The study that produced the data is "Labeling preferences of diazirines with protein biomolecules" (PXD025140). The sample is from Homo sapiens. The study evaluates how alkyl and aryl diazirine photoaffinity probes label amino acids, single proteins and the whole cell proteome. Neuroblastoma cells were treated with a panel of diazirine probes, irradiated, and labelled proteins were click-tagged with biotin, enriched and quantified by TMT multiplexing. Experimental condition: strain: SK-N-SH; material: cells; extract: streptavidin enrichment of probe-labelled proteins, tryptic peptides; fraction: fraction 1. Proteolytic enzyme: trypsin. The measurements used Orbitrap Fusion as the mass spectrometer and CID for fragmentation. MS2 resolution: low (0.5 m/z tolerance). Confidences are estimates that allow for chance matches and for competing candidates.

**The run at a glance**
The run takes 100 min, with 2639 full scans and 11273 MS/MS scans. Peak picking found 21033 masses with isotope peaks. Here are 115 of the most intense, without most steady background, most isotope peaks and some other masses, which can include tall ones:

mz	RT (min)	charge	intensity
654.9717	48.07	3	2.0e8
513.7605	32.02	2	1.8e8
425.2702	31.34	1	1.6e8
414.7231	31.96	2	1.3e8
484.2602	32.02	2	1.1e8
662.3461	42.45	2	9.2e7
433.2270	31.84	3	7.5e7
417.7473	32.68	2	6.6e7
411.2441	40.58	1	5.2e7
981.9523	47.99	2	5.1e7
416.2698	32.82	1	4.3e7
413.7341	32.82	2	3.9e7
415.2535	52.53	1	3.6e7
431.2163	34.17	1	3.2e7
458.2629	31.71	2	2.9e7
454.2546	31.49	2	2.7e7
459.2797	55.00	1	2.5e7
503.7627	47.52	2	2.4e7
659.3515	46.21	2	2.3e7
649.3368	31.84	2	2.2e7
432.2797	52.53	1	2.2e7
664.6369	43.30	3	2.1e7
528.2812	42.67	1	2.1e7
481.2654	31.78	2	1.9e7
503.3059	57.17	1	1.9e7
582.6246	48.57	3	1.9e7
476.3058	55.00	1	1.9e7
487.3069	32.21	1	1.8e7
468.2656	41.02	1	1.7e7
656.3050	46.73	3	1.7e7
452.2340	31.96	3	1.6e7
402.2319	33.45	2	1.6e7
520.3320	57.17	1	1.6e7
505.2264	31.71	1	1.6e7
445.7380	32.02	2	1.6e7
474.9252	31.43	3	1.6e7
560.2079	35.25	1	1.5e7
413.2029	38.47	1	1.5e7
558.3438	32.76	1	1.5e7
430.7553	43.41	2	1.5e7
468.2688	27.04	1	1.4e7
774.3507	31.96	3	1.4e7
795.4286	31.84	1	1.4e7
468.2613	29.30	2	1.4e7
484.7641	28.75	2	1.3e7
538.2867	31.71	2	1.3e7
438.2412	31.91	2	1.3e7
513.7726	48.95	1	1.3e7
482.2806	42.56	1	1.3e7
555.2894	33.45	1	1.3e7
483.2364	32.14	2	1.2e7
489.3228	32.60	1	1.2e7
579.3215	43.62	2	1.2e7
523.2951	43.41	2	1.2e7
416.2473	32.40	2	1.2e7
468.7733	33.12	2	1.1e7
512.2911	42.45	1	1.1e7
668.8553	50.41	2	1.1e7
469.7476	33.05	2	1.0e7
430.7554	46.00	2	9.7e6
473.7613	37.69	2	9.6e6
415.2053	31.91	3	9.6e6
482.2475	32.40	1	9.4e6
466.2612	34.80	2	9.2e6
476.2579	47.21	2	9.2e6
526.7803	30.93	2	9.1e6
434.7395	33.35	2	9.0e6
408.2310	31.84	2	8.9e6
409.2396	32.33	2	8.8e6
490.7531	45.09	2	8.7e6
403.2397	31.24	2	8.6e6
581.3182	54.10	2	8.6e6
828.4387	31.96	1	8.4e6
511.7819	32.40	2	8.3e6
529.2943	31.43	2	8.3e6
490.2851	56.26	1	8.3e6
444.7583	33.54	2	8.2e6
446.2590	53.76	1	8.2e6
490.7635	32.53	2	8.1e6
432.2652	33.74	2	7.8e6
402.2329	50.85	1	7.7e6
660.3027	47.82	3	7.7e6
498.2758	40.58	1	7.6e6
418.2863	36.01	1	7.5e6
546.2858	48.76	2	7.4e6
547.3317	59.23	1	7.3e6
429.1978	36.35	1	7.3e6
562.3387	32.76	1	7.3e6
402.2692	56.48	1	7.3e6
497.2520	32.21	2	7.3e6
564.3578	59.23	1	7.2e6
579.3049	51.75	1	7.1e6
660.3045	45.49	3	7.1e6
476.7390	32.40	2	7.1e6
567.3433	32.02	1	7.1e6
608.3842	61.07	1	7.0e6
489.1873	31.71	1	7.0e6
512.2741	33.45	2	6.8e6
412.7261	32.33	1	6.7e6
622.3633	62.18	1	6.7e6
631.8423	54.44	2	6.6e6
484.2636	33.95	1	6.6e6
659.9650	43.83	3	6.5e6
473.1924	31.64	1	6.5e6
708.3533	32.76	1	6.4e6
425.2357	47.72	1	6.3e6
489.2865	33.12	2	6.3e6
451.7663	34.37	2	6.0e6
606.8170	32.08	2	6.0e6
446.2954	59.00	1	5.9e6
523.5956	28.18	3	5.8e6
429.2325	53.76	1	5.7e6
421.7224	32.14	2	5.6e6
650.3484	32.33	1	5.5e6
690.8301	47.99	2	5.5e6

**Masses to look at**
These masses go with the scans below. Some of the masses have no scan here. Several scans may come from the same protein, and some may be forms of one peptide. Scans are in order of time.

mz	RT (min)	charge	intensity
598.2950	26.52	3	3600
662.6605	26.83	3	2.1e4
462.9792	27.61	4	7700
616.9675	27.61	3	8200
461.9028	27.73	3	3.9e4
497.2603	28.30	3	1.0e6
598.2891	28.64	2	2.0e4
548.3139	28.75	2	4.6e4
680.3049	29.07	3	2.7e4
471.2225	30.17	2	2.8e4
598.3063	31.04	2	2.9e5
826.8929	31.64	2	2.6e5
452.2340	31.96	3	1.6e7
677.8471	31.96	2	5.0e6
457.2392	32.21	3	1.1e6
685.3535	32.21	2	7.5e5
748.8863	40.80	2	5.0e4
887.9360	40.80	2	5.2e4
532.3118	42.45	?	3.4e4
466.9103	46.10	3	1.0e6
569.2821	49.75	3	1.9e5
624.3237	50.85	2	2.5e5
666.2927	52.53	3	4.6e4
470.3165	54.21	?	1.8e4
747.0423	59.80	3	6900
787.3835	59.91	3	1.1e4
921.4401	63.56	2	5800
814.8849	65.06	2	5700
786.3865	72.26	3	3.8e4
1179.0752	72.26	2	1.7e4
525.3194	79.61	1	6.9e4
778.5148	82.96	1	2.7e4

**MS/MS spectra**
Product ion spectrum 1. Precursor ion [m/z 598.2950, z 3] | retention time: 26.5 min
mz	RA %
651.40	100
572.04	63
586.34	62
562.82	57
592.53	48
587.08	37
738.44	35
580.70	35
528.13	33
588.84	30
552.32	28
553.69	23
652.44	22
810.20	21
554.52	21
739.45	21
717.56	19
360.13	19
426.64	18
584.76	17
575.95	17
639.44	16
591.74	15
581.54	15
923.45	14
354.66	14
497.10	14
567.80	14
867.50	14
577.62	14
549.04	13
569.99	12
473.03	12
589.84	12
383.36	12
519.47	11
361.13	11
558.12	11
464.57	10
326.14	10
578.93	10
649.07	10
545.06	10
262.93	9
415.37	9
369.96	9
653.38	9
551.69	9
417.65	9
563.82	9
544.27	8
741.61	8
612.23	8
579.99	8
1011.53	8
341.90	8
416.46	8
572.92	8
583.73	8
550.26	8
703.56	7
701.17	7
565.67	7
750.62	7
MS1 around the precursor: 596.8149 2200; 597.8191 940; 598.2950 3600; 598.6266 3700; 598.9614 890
Suggested sequence: (tmt)-GQHSSGSGQSPGHGQR
Confidence in the match: 90%
Fragment matches: 360.13 (y3+) | 369.96 (y7++) | 415.37 (b2+) | 464.57 (b8++) | 519.47 (b9-H2O++) | 528.13 (b9++) | 552.32 (b3+) | 562.82 (b10-H2O++) | 572.04 (b10++) | 592.53 (p-H2O+++) | 639.44 (b4+) | 649.07 (b12++) | 651.40 (y6+) | 652.44 (y6+ isotope) | 717.56 (b13++) | 738.44 (y7+) | 739.45 (y7+ isotope) | 810.20 (b15++) | 923.45 (y9+)

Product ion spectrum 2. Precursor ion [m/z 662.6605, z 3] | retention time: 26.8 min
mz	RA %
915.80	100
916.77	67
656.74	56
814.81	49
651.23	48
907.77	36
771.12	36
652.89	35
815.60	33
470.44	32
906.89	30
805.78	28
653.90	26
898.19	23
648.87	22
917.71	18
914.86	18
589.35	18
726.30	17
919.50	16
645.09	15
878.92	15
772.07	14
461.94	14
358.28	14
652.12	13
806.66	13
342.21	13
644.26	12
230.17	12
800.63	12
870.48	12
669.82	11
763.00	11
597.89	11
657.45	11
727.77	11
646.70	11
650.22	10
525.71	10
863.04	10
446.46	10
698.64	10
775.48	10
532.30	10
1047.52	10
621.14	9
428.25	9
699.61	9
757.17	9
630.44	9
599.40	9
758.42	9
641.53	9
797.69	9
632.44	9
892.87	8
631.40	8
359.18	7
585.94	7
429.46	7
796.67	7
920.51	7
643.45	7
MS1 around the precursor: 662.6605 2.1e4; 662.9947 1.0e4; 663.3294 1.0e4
Suggested sequence: (tmt)-QSSGHGRQGSGSGQSPSR
Confidence in the match: 99%
Fragment matches: 342.21 (y3-NH3+) | 358.28 (b1+) | 428.25 (b2-NH3+ or y4-H2O+) | 446.46 (y4+) | 470.44 (b7++) | 532.30 (b3+) | 589.35 (b4+) | 656.74 (p-H2O+++) | 726.30 (b5+) | 727.77 (y15++) | 771.12 (b14++) | 775.48 (y8+) | 814.81 (y17++ or b15++) | 863.04 (b16++) | 919.50 (y10+) | 920.51 (y10+ isotope) | 1047.52 (y11+)

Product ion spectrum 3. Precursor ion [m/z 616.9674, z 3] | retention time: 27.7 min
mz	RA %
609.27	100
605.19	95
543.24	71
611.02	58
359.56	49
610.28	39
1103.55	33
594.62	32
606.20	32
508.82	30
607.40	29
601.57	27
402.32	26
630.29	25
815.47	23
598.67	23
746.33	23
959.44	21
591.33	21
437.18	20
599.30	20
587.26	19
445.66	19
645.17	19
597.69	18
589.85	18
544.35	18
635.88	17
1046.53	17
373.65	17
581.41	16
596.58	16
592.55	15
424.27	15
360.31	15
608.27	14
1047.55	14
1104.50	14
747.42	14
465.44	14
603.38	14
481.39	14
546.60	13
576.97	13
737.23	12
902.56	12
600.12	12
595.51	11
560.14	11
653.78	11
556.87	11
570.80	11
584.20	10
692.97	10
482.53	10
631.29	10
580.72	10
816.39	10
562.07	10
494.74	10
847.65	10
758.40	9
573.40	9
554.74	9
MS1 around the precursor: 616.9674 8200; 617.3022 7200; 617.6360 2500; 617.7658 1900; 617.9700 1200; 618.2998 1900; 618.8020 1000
Suggested sequence: (tmt)-GHGQHGSGSGQSPSPSR
Confidence in the match: 99%
Fragment matches: 373.65 (b5++) | 402.32 (b6++) | 424.27 (b2+) | 508.82 (b9-H2O++) | 543.24 (y5+) | 544.35 (y5+ isotope) | 591.33 (b4-H2O+) | 609.27 (b4+) | 611.02 (p-H2O+++) | 630.29 (y6+) | 631.29 (y6+ isotope) | 653.78 (b12++) | 746.33 (b5+) | 747.42 (b5+ isotope) | 758.40 (y7+) | 815.47 (y8+) | 816.39 (y8+ isotope) | 959.44 (y10+) | 1046.53 (y11+) | 1047.55 (y11+ isotope) | 1103.55 (y12+) | 1104.50 (y12+ isotope)

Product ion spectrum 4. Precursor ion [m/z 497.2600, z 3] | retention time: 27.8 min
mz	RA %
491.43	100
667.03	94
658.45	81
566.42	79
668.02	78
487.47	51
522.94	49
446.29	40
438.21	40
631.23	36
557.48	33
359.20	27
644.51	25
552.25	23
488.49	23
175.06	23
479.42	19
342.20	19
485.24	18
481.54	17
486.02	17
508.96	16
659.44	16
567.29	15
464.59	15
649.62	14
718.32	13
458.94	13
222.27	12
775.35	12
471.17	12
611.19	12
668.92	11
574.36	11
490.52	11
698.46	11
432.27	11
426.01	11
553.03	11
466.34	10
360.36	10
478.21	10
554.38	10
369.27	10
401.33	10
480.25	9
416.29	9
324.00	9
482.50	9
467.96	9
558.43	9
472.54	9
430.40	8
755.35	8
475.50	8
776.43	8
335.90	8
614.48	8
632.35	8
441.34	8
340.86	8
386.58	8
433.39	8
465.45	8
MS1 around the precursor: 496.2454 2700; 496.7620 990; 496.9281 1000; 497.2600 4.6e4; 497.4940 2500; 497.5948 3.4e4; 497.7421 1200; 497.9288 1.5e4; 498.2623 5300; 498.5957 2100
Against scan 2, this peptide measures about 496.20 Da lighter. Shared peaks include that scan's y4+ and y8+. Shifted by that mass, divided by the ion's charge: scan 2's b7++ to 222.27 (b2++ here), b14++ to 522.94 (b9++ here).
Suggested sequence: (tmt)-GRQGSGSGQSPSR
Confidence in the match: 99%
Fragment matches: 175.06 (y1+) | 222.27 (b2++) | 342.20 (y3-NH3+) | 359.20 (y3+) | 386.58 (b6++) | 430.40 (b7++) | 446.29 (y4+) | 458.94 (b8++) | 491.43 (p-H2O+++) | 522.94 (b9++) | 557.48 (b10-H2O++) | 566.42 (b10++) | 574.36 (y5+) | 631.23 (y6+) | 632.35 (y6+ isotope) | 658.45 (b12++) | 718.32 (y7+) | 775.35 (y8+)

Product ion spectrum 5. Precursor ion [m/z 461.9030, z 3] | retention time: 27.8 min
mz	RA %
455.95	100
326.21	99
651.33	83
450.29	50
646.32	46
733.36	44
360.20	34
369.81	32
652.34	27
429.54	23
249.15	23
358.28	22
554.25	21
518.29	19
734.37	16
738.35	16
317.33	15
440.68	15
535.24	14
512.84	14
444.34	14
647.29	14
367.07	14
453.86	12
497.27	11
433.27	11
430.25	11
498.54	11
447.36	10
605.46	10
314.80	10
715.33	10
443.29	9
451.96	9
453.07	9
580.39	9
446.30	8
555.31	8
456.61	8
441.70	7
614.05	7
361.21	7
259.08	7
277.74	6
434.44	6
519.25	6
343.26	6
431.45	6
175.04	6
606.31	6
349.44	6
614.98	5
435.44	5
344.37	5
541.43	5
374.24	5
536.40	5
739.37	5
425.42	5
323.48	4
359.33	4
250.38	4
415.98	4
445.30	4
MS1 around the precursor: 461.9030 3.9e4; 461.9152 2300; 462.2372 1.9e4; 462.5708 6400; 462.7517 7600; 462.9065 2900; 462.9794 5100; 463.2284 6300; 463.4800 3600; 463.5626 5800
Relative to scan 1, this peptide measures about 409.18 Da lighter. Recurring here: scan 1's y3+, y6+, y7+ and y7++. Shifted by that mass, divided by the ion's charge: that scan's b12++ to 444.34 (b8++ here), b13++ to 512.84 (b9++ here), b15++ to 605.46 (b11++ here).
Suggested sequence: (tmt)-SGSGQSPGHGQR
Confidence in the match: 99%
Fragment matches: 175.04 (y1+) | 249.15 (y4++) | 317.33 (b1+ or y6-H2O++) | 326.21 (y6++) | 358.28 (b6-H2O++) | 360.20 (y3+) | 361.21 (y3+ isotope) | 369.81 (y7++) | 374.24 (b2+) | 433.27 (a3+) | 443.29 (b3-H2O+) | 444.34 (b8++) | 455.95 (p-H2O+++) | 497.27 (y4+) | 512.84 (b9++) | 518.29 (b4+) | 519.25 (b4+ isotope) | 541.43 (b10++) | 554.25 (y5+) | 555.31 (y5+ isotope) | 605.46 (b11++) | 646.32 (b5+) | 647.29 (b5+ isotope) | 651.33 (y6+) | 652.34 (y6+ isotope) | 715.33 (b6-H2O+) | 733.36 (b6+) | 734.37 (b6+ isotope) | 738.35 (y7+) | 739.37 (y7+ isotope)

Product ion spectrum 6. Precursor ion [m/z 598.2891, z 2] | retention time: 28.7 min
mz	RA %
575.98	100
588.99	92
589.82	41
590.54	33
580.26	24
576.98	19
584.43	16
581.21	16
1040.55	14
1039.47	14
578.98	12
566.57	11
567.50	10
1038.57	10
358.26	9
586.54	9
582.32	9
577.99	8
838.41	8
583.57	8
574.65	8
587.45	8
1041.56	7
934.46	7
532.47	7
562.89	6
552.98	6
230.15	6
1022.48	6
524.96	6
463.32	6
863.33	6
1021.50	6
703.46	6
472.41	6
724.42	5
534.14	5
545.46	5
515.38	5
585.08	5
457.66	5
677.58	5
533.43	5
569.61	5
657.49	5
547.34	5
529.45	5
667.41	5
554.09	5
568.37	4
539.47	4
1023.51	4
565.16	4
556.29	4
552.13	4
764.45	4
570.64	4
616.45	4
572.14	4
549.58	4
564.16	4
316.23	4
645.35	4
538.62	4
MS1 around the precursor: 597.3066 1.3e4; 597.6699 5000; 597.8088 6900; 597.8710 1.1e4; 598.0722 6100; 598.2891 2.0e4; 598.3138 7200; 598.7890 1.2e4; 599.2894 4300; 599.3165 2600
Suggested sequence: (tmt)-QNGSSC(cam)ASR
Confidence in the match: 99%
Fragment matches: 316.23 (y3-NH3+) | 358.26 (b1+) | 472.41 (b2+) | 529.45 (b3+) | 580.26 (y5+) | 588.99 (p-H2O++) | 616.45 (b4+) | 667.41 (y6+) | 703.46 (b5+) | 724.42 (y7+) | 838.41 (y8+) | 863.33 (b6+) | 934.46 (b7+) | 1021.50 (b8+)

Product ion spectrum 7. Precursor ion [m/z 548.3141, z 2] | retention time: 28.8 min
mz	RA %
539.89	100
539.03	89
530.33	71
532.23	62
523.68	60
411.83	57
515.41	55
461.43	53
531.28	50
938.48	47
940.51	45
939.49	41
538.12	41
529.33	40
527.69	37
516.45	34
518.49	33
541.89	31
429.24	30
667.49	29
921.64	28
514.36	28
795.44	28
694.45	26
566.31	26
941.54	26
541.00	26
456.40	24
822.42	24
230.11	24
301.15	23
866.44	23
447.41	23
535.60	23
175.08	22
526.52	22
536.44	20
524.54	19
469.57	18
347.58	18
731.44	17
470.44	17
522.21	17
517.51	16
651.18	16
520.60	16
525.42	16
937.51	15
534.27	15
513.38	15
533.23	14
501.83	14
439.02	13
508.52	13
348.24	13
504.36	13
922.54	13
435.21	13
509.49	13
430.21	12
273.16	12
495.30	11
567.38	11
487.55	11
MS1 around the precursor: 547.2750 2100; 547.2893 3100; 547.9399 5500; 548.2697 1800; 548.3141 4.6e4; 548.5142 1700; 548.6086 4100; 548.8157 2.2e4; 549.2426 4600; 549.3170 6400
Suggested sequence: (tmt)-AQHQQVR
Confidence in the match: 95%
Fragment matches: 175.08 (y1+) | 273.16 (a1+) | 301.15 (b1+) | 411.83 (b5++) | 429.24 (b2+) | 461.43 (b6++) | 530.33 (y4+) | 539.03 (p-H2O++) | 566.31 (b3+) | 567.38 (b3+ isotope) | 667.49 (y5+) | 694.45 (b4+) | 795.44 (y6+) | 822.42 (b5+) | 921.64 (b6+) | 922.54 (b6+ isotope)

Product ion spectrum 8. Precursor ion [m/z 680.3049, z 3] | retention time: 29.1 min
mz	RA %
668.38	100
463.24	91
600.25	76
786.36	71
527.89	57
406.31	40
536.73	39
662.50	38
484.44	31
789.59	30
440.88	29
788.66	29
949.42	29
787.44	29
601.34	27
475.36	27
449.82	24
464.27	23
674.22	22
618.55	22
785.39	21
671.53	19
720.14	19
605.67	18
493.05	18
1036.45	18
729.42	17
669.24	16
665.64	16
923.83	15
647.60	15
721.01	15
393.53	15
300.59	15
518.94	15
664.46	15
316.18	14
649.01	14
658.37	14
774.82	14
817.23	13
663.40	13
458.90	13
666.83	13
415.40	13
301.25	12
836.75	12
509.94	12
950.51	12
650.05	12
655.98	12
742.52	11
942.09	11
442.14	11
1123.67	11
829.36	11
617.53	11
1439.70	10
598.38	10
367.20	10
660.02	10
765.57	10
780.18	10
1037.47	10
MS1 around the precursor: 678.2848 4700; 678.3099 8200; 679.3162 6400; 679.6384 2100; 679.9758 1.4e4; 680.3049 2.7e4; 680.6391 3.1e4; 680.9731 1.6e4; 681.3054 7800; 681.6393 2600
Suggested sequence: (tmt)-HGSSSGSSSSYGQ(deam)HGSGSR
Confidence in the match: 98%
Fragment matches: 367.20 (b1+) | 406.31 (y4+) | 415.40 (b7++) | 458.90 (b8++) | 463.24 (y5+) | 464.27 (y5+ isotope) | 475.36 (y9++) | 518.94 (y10++) | 536.73 (b10-H2O++) | 598.38 (b4+) | 600.25 (y6+) | 601.34 (y6+ isotope) | 605.67 (y12++) | 655.98 (b12++) | 729.42 (y7+) | 742.52 (b6+) | 786.36 (y8+) | 787.44 (y8+ isotope) | 817.23 (b15++) | 829.36 (b7+) | 836.75 (y18++) | 949.42 (y9+) | 950.51 (y9+ isotope) | 1036.45 (y10+) | 1037.47 (y10+ isotope) | 1439.70 (b13+)

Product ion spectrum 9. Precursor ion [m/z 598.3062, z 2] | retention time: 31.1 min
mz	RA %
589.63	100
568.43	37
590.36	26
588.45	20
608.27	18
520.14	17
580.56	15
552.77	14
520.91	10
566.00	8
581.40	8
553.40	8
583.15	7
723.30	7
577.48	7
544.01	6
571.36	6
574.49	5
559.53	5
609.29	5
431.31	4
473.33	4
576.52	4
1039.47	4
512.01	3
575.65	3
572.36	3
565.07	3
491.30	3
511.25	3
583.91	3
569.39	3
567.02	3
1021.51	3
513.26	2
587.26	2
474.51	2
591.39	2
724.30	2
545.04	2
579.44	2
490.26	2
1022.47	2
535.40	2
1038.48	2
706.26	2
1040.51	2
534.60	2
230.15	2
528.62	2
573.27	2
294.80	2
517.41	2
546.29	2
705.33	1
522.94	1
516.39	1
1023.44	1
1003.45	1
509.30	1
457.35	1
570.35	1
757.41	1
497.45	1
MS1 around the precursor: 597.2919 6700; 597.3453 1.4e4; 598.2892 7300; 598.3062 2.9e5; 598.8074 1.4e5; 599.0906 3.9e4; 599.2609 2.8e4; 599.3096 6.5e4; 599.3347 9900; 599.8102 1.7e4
Suggested sequence: (tmt)-SRDVSC(cam)SR
Confidence in the match: 95%
Fragment matches: 473.33 (b2+) | 491.30 (y4-H2O+) | 571.36 (b3-NH3+) | 588.45 (b3+) | 589.63 (p-H2O++) | 608.27 (y5+) | 609.29 (y5+ isotope) | 723.30 (y6+) | 724.30 (y6+ isotope) | 1021.51 (b7+) | 1022.47 (b7+ isotope)

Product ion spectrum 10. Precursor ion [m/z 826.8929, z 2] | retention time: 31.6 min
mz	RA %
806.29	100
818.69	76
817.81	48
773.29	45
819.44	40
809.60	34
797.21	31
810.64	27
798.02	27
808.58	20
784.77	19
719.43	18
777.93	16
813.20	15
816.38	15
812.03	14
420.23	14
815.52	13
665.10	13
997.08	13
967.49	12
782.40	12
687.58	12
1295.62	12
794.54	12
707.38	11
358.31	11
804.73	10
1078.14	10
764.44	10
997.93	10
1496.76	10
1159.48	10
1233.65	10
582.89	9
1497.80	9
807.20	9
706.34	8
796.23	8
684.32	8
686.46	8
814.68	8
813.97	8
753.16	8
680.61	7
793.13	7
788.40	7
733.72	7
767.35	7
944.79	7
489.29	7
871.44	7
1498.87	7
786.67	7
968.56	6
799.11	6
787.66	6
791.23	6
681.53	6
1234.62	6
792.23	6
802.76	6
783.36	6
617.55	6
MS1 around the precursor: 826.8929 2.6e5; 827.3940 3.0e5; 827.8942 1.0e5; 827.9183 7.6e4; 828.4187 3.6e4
Suggested sequence: (tmt)-QSSSYGQHESASR
Confidence in the match: 90%
Fragment matches: 358.31 (b1+) | 420.23 (y4+) | 617.55 (b9++) | 686.46 (y6+) | 764.44 (b5-H2O+) | 782.40 (b5+) | 783.36 (b5+ isotope) | 817.81 (p-H2O++) | 871.44 (y8+) | 967.49 (b7+) | 968.56 (b7+ isotope) | 1233.65 (b9+) | 1234.62 (b9+ isotope) | 1295.62 (y12+)

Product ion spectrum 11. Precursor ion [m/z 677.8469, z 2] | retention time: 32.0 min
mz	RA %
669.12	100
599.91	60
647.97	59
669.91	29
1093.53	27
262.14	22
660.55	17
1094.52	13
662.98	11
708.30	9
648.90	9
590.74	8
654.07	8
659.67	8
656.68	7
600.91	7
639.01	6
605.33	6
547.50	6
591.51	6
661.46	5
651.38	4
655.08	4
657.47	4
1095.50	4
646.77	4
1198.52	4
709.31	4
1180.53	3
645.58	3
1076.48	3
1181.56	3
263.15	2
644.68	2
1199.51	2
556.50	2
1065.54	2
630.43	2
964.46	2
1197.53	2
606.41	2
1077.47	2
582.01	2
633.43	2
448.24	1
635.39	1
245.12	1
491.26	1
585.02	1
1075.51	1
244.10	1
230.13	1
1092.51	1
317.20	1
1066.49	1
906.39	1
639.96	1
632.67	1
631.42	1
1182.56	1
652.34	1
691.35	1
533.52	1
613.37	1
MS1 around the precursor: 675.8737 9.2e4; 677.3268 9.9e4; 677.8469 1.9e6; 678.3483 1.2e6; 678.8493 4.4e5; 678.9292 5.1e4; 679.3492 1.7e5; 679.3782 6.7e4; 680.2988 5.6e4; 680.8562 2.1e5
Suggested sequence: (tmt)-SSSRGPYESR
Confidence in the match: 99%
Fragment matches: 262.14 (y2+) | 651.38 (y5+) | 652.34 (y5+ isotope) | 669.12 (p-H2O++) | 708.30 (y6+) | 709.31 (y6+ isotope) | 1065.54 (a8+) | 1076.48 (b8-NH3+) | 1077.47 (b8-NH3+ isotope) | 1093.53 (b8+) | 1094.52 (b8+ isotope) | 1180.53 (b9+) | 1181.56 (b9+ isotope)

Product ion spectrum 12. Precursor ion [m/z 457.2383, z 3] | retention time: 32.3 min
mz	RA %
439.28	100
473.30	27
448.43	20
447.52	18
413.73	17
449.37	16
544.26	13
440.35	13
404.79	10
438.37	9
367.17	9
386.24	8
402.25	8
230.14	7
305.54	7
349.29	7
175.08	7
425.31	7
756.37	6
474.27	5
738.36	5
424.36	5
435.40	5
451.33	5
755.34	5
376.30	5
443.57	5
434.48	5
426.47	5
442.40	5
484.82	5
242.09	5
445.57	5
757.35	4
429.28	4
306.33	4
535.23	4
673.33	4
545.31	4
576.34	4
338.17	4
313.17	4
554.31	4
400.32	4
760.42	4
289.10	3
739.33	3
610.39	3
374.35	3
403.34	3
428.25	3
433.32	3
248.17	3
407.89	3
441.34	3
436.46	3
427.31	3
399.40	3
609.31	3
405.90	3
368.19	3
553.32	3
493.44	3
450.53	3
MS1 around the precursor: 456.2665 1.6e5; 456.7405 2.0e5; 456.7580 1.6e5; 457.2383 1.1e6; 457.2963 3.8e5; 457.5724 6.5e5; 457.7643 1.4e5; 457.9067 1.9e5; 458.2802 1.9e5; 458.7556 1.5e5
Suggested sequence: (tmt)-HQDSEAAINR
Confidence in the match: 99%
Fragment matches: 175.08 (y1+) | 289.10 (y2+) | 367.17 (b1+) | 368.19 (b1+ isotope) | 402.25 (y3+) | 404.79 (b5-H2O++) | 413.73 (b5++) | 438.37 (y8++) | 473.30 (y4+) | 474.27 (y4+ isotope) | 544.26 (y5+) | 545.31 (y5+ isotope) | 673.33 (y6+) | 760.42 (y7+)

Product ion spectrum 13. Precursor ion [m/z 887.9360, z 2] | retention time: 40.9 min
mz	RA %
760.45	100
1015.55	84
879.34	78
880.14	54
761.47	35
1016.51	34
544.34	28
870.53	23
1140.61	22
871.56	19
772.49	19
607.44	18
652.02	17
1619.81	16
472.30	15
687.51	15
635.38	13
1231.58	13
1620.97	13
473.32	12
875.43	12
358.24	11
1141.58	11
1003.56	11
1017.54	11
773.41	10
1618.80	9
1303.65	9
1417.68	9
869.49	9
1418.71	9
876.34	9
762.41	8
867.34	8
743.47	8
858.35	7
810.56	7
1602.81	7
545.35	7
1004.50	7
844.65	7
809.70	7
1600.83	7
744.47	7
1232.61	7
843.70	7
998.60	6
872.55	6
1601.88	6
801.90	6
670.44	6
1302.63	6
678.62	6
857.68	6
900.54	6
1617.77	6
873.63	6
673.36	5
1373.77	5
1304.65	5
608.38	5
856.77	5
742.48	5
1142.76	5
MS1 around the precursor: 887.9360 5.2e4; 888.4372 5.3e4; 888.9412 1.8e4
Against scan 12, the neutral mass is about 405.16 Da heavier. Shared peaks include scan 12's y4+, y5+, y6+ and y7+. Moved by the same mass: that scan's b1+ to 772.49 (b4+ here).
Suggested sequence: (tmt)-QNYHQDSEAAINR
Confidence in the match: 99%
Fragment matches: 358.24 (b1+) | 472.30 (b2+) | 473.32 (y4+) | 544.34 (y5+) | 545.35 (y5+ isotope) | 607.44 (a3+) | 635.38 (b3+) | 652.02 (b9++) | 673.36 (y6+) | 687.51 (b10++) | 742.48 (y7-H2O+) | 743.47 (y7-NH3+) | 760.45 (y7+) | 761.47 (y7+ isotope) | 772.49 (b4+) | 773.41 (b4+ isotope) | 858.35 (y8-NH3+) | 875.43 (y8+) | 876.34 (y8+ isotope) | 879.34 (p-H2O++) | 900.54 (b5+) | 998.60 (b6-NH3+) | 1003.56 (y9+) | 1004.50 (y9+ isotope) | 1015.55 (b6+) | 1016.51 (b6+ isotope) | 1140.61 (y10+) | 1141.58 (y10+ isotope) | 1231.58 (b8+) | 1232.61 (b8+ isotope) | 1302.63 (b9+) | 1303.65 (y11+) | 1304.65 (y11+ isotope) | 1373.77 (b10+) | 1417.68 (y12+) | 1418.71 (y12+ isotope) | 1600.83 (b12+) | 1601.88 (b12+ isotope)

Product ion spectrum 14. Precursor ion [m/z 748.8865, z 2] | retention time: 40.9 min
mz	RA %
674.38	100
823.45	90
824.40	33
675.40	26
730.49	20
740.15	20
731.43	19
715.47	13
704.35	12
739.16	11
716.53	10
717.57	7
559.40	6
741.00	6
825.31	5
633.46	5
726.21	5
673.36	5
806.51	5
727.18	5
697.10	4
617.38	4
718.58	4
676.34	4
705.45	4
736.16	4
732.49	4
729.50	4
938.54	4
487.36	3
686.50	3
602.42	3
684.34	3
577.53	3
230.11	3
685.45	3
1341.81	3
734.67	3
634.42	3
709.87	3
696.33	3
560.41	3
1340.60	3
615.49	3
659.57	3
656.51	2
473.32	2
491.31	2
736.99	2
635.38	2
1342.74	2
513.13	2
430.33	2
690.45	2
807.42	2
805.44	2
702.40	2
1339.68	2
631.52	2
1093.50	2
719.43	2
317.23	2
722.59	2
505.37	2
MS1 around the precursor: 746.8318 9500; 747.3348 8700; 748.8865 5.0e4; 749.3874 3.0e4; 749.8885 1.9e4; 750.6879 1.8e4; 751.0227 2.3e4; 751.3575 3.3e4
Suggested sequence: (tmt)-SLEDPQTHANR
Confidence in the match: 95%
Fragment matches: 317.23 (b1+) | 430.33 (b2+) | 559.40 (b3+) | 560.41 (b3+ isotope) | 656.51 (b4-H2O+) | 674.38 (b4+) | 675.40 (b4+ isotope) | 740.15 (p-H2O++) | 805.44 (y7-H2O+) | 806.51 (y7-NH3+) | 807.42 (y7-NH3+ isotope) | 823.45 (y7+) | 824.40 (y7+ isotope) | 938.54 (y8+)

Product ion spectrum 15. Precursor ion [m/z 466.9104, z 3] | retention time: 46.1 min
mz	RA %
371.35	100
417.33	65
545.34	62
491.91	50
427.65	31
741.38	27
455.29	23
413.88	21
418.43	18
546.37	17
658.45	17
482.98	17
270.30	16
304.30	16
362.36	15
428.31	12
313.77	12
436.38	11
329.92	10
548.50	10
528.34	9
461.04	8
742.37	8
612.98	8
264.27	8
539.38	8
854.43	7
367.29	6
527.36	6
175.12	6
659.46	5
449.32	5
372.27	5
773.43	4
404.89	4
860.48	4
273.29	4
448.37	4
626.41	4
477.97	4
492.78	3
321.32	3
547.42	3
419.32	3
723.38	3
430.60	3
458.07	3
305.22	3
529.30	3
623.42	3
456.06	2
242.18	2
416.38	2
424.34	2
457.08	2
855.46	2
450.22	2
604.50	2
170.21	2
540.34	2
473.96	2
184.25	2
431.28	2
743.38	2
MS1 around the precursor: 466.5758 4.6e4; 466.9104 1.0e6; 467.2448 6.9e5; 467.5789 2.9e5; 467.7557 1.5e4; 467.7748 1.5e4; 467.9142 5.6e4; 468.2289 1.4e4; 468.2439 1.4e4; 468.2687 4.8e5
Suggested sequence: (tmt)-WQFYQNQR
Confidence in the match: 80%
Not ruled out: anything else, probability 20%
Fragment matches: 175.12 (y1+) | 273.29 (y4++) | 416.38 (b1+) | 417.33 (y3+) | 418.43 (y3+ isotope) | 427.65 (b4++) | 428.31 (y6++) | 461.04 (p-H2O+++) | 482.98 (b5-H2O++) | 491.91 (b5++) | 545.34 (y4+) | 546.37 (y4+ isotope) | 612.98 (b7++) | 854.43 (b4+)

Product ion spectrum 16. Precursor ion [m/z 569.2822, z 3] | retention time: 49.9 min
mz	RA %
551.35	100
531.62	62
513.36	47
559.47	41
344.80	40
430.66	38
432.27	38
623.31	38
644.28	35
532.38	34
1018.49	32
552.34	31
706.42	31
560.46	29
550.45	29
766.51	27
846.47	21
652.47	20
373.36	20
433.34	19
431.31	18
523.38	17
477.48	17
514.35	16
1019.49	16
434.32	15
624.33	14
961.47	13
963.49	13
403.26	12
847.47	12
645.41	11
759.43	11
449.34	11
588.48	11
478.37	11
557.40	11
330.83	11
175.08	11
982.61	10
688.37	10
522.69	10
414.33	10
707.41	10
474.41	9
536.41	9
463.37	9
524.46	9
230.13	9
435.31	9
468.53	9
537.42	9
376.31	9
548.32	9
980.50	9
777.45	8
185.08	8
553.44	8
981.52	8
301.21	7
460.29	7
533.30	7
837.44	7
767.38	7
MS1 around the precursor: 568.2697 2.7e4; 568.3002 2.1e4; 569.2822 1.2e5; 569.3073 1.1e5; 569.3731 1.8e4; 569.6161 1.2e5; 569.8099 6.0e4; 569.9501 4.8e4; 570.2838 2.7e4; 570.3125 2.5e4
Suggested sequence: (tmt)-GTYHGDSDLQLDR
Confidence in the match: 99%
Fragment matches: 175.08 (y1+) | 344.80 (b4++) | 373.36 (b5++) | 403.26 (y3+) | 430.66 (b6++) | 474.41 (b7++) | 523.38 (a3+) | 531.62 (b8++) | 551.35 (b3+) | 552.34 (b3+ isotope) | 588.48 (b9++) | 644.28 (y5+) | 645.41 (y5+ isotope) | 652.47 (b10++) | 688.37 (b4+) | 759.43 (y6+) | 766.51 (b12++) | 846.47 (y7+) | 847.47 (y7+ isotope) | 961.47 (y8+) | 1018.49 (y9+) | 1019.49 (y9+ isotope)

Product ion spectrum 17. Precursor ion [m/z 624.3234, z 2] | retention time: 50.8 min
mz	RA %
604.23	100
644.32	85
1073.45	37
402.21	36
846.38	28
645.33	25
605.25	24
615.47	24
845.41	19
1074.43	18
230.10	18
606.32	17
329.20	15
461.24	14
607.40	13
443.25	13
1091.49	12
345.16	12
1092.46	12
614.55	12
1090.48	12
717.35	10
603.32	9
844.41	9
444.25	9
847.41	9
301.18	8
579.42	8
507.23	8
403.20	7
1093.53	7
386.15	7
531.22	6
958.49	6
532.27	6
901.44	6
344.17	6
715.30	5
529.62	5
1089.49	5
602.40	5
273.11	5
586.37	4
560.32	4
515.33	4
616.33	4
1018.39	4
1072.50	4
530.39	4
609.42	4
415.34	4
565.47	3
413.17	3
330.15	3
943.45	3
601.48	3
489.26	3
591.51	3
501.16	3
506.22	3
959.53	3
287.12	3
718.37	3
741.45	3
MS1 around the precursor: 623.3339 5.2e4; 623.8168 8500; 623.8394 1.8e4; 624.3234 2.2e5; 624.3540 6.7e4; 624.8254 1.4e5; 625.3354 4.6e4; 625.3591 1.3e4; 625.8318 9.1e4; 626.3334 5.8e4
Compared with scan 16, this peptide measures about 458.19 Da lighter. The peaks in common include that scan's y3+, y5+ and y7+.
Suggested sequence: (tmt)-GDSDLQLDR
Confidence in the match: 99%
Fragment matches: 273.11 (y2-NH3+) | 287.12 (b1+) | 386.15 (y3-NH3+) | 402.21 (b2+) | 403.20 (y3+) | 461.24 (a3+) | 489.26 (b3+) | 531.22 (y4+) | 586.37 (b4-H2O+) | 604.23 (b4+) | 605.25 (b4+ isotope) | 615.47 (p-H2O++) | 644.32 (y5+) | 645.33 (y5+ isotope) | 717.35 (b5+) | 718.37 (b5+ isotope) | 845.41 (b6+) | 846.38 (y7+) | 847.41 (y7+ isotope) | 943.45 (y8-H2O+) | 958.49 (b7+) | 959.53 (b7+ isotope) | 1073.45 (b8+) | 1074.43 (b8+ isotope)

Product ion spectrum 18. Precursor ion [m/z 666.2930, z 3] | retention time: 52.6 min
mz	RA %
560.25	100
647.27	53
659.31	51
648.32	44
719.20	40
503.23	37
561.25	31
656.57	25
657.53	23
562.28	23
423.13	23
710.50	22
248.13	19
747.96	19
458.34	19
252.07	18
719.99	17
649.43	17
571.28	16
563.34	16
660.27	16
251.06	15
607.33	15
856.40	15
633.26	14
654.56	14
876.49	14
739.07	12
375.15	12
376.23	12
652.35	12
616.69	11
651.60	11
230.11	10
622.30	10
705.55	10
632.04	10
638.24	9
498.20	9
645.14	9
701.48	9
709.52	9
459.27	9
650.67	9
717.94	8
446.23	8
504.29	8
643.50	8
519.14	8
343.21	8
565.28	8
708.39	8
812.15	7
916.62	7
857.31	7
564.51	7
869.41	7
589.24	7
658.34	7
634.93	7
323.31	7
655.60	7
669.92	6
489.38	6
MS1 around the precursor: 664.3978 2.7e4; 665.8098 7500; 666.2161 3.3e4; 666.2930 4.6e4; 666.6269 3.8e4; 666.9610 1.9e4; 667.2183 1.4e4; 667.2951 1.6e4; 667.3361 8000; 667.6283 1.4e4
Suggested sequence: unidentified

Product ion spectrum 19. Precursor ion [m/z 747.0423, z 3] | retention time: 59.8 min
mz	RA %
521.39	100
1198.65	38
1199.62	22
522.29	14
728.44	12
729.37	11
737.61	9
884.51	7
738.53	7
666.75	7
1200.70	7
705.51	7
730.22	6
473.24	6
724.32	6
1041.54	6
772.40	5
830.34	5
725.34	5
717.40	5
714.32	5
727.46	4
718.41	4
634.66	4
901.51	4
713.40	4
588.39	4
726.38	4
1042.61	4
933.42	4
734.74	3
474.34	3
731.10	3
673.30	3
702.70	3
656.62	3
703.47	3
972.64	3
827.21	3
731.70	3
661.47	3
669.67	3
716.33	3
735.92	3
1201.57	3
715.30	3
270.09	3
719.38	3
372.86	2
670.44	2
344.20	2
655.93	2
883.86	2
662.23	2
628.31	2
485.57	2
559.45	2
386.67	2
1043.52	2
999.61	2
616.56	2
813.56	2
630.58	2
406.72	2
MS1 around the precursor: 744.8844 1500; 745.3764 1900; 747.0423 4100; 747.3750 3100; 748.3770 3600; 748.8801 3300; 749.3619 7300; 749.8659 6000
Suggested sequence: (tmt)-REEGAPGDPEAALEDNLAR
Confidence in the match: 99%
Fragment matches: 473.24 (y4+) | 521.39 (b8++) | 588.39 (y5+) | 705.51 (b12++) | 717.40 (y6+) | 772.40 (b5+) | 901.51 (y8+) | 972.64 (y9+) | 1041.54 (b8+) | 1042.61 (b8+ isotope) | 1198.65 (y11+) | 1199.62 (y11+ isotope)

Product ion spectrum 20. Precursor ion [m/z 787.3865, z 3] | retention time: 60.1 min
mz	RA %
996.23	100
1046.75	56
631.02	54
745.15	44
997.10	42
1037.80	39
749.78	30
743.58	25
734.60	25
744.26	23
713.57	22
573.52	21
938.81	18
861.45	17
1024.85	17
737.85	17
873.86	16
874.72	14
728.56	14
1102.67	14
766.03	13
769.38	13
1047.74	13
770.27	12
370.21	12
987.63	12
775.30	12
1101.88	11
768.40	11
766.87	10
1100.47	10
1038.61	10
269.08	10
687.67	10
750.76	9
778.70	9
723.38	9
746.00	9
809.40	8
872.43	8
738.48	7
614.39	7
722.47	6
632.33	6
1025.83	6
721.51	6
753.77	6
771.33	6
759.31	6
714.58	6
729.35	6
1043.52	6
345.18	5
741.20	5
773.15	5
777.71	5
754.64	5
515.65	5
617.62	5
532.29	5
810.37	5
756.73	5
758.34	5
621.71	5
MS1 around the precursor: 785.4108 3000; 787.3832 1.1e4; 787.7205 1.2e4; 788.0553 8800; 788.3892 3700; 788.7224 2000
Suggested sequence: (tmt)-DNLTK(tmt)DDLDEEEDTHL
Confidence in the match: 99%
Fragment matches: 269.08 (y2+) | 345.18 (b1+) | 370.21 (y3+) | 573.52 (b6++) | 614.39 (y5+) | 631.02 (b7++) | 687.67 (b8++) | 745.15 (b9++) | 809.40 (b10++) | 872.43 (y7+) | 873.86 (b11++) | 938.81 (b12++) | 996.23 (b13++) | 1037.80 (b14-H2O++) | 1046.75 (b14++) | 1100.47 (y9+)

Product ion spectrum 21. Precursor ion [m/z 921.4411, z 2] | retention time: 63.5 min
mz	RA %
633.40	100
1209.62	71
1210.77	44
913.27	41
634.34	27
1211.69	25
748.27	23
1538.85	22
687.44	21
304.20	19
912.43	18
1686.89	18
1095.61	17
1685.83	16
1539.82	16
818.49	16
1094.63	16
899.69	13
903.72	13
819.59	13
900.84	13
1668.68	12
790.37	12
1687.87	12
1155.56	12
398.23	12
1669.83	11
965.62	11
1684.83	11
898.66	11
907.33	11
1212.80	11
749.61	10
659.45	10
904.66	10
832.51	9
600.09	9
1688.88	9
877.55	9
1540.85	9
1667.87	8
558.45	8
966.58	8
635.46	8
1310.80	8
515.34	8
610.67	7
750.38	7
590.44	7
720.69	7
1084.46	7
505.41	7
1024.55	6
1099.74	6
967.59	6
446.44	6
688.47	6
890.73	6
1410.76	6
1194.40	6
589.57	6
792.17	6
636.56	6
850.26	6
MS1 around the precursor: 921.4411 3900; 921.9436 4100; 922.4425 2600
Suggested sequence: (ac)-ASK(tmt)EMFEDTVEER
Confidence in the match: 99%
Fragment matches: 304.20 (y2+) | 515.34 (y4-NH3+) | 558.45 (b3+) | 633.40 (y5+) | 634.34 (y5+ isotope) | 659.45 (a4+) | 687.44 (b4+) | 688.47 (b4+ isotope) | 748.27 (y6+) | 818.49 (b5+) | 877.55 (y7+) | 912.43 (p-H2O++) | 965.62 (b6+) | 966.58 (b6+ isotope) | 1024.55 (y8+) | 1094.63 (b7+) | 1155.56 (y9+) | 1209.62 (b8+) | 1210.77 (b8+ isotope) | 1310.80 (b9+) | 1538.85 (b11+) | 1539.82 (b11+ isotope) | 1667.87 (b12+)

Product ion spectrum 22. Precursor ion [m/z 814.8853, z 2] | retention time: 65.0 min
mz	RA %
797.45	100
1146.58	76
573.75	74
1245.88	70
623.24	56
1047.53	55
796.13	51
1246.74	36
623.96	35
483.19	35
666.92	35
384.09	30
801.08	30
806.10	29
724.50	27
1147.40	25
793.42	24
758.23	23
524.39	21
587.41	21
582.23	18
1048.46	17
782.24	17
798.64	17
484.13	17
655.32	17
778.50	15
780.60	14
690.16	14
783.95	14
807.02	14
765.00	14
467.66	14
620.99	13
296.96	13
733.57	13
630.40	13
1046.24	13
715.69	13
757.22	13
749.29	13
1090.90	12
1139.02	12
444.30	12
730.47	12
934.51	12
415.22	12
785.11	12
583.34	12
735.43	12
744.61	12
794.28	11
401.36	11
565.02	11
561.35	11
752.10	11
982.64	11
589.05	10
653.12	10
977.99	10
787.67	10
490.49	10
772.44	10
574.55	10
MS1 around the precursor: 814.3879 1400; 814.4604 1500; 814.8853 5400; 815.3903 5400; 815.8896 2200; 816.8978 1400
Suggested sequence: (tmt)-TDMDNQIVVSDY
Confidence in the match: 99%
Fragment matches: 296.96 (y2+) | 384.09 (y3+) | 483.19 (y4+) | 582.23 (y5+) | 806.10 (p-H2O++) | 934.51 (b6+) | 1047.53 (b7+) | 1048.46 (b7+ isotope) | 1146.58 (b8+) | 1147.40 (b8+ isotope)

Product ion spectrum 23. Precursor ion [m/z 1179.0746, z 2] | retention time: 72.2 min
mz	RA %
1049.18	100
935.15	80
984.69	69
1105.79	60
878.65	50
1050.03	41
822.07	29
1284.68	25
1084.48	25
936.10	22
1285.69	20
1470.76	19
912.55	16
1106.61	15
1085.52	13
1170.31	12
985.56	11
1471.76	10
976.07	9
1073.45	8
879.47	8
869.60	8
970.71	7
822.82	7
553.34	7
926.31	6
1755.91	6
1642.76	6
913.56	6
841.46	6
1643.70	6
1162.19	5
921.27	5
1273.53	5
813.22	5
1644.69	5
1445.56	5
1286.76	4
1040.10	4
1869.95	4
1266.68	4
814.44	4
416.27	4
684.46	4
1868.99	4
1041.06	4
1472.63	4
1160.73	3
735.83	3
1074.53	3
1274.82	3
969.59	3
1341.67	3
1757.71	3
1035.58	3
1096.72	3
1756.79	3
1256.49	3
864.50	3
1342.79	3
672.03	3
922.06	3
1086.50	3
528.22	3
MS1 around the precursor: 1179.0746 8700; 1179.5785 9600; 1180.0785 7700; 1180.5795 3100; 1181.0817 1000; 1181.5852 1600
Suggested sequence: (tmt)-SVHC(cam)QAGDTVGEGDLLVELE
Confidence in the match: 99%
Fragment matches: 416.27 (b2+) | 553.34 (b3+) | 735.83 (b12++) | 822.07 (b14++) | 841.46 (b5+) | 878.65 (b15++) | 912.55 (b6+) | 913.56 (b6+ isotope) | 935.15 (b16++) | 969.59 (b7+) | 984.69 (b17++) | 1049.18 (b18++) | 1073.45 (y10+) | 1074.53 (y10+ isotope) | 1084.48 (b8+) | 1085.52 (b8+ isotope) | 1105.79 (b19++) | 1170.31 (p-H2O++) | 1266.68 (b10-H2O+) | 1273.53 (y12+) | 1284.68 (b10+) | 1285.69 (b10+ isotope) | 1341.67 (b11+) | 1342.79 (b11+ isotope) | 1470.76 (b12+) | 1471.76 (b12+ isotope) | 1642.76 (b14+) | 1643.70 (b14+ isotope) | 1755.91 (b15+) | 1756.79 (b15+ isotope) | 1868.99 (b16+) | 1869.95 (b16+ isotope)

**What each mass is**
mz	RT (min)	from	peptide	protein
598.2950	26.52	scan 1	(tmt)-GQHSSGSGQSPGHGQR	HRNR, a contaminant
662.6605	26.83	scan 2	(tmt)-QSSGHGRQGSGSGQSPSR	HRNR, a contaminant
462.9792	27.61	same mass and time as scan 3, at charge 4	(tmt)-GHGQHGSGSGQSPSPSR	HRNR, a contaminant
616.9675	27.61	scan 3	(tmt)-GHGQHGSGSGQSPSPSR	HRNR, a contaminant
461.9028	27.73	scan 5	(tmt)-SGSGQSPGHGQR	HRNR, a contaminant
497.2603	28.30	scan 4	(tmt)-GRQGSGSGQSPSR	HRNR, a contaminant
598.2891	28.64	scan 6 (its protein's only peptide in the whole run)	(tmt)-QNGSSC(cam)ASR	TMEM200A (rests on one peptide)
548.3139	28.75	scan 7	(tmt)-AQHQQVR	RPS3A
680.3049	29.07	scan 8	(tmt)-HGSSSGSSSSYGQ(deam)HGSGSR	HRNR, a contaminant
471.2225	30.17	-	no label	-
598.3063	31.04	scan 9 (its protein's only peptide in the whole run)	(tmt)-SRDVSC(cam)SR	MYADM (rests on one peptide)
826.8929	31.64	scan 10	(tmt)-QSSSYGQHESASR	HRNR, a contaminant
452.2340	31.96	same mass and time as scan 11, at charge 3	(tmt)-SSSRGPYESR	HRNR, a contaminant
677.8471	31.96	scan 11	(tmt)-SSSRGPYESR	HRNR, a contaminant
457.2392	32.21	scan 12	(tmt)-HQDSEAAINR	FTH1
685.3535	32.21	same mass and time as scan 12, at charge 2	(tmt)-HQDSEAAINR	FTH1
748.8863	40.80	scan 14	(tmt)-SLEDPQTHANR	HSP90AA1
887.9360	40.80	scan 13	(tmt)-QNYHQDSEAAINR	FTH1
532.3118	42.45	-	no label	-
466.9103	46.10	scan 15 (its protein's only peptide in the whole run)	(tmt)-WQFYQNQR (uncertain)	KRT85 (or a close relative), a contaminant, if the peptide is right (rests on one peptide)
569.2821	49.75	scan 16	(tmt)-GTYHGDSDLQLDR	TUBB
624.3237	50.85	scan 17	(tmt)-GDSDLQLDR	TUBB
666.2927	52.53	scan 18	no label	-
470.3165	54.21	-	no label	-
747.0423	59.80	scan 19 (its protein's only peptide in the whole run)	(tmt)-REEGAPGDPEAALEDNLAR	MAN1A1 (rests on one peptide)
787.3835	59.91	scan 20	(tmt)-DNLTK(tmt)DDLDEEEDTHL	PODXL
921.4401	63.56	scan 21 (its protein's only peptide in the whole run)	(ac)-ASK(tmt)EMFEDTVEER	RBBP7 (rests on one peptide)
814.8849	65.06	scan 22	(tmt)-TDMDNQIVVSDY	CCT4
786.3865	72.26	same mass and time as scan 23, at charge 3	(tmt)-SVHC(cam)QAGDTVGEGDLLVELE	PCCA
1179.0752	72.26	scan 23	(tmt)-SVHC(cam)QAGDTVGEGDLLVELE	PCCA
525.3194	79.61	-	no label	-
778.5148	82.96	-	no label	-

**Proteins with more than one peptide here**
- Scans 1, 2, 3, 4, 5, 8, 10 and 11: 8 peptides of Hornerin (HRNR, Q86YZ3), a common contaminant. These scans cover residues 396-408, 414-429, 973-991, 995-1011, 1268-1277 and 1698-1715 of its 2850 residues.
- Scans 12 and 13: 2 peptides of Ferritin heavy chain (FTH1, P02794). These scans cover residues 11-23 of its 183 residues.
- Scans 16 and 17: 2 peptides of Tubulin beta chain (TUBB, P07437). These scans cover residues 34-46 of its 444 residues.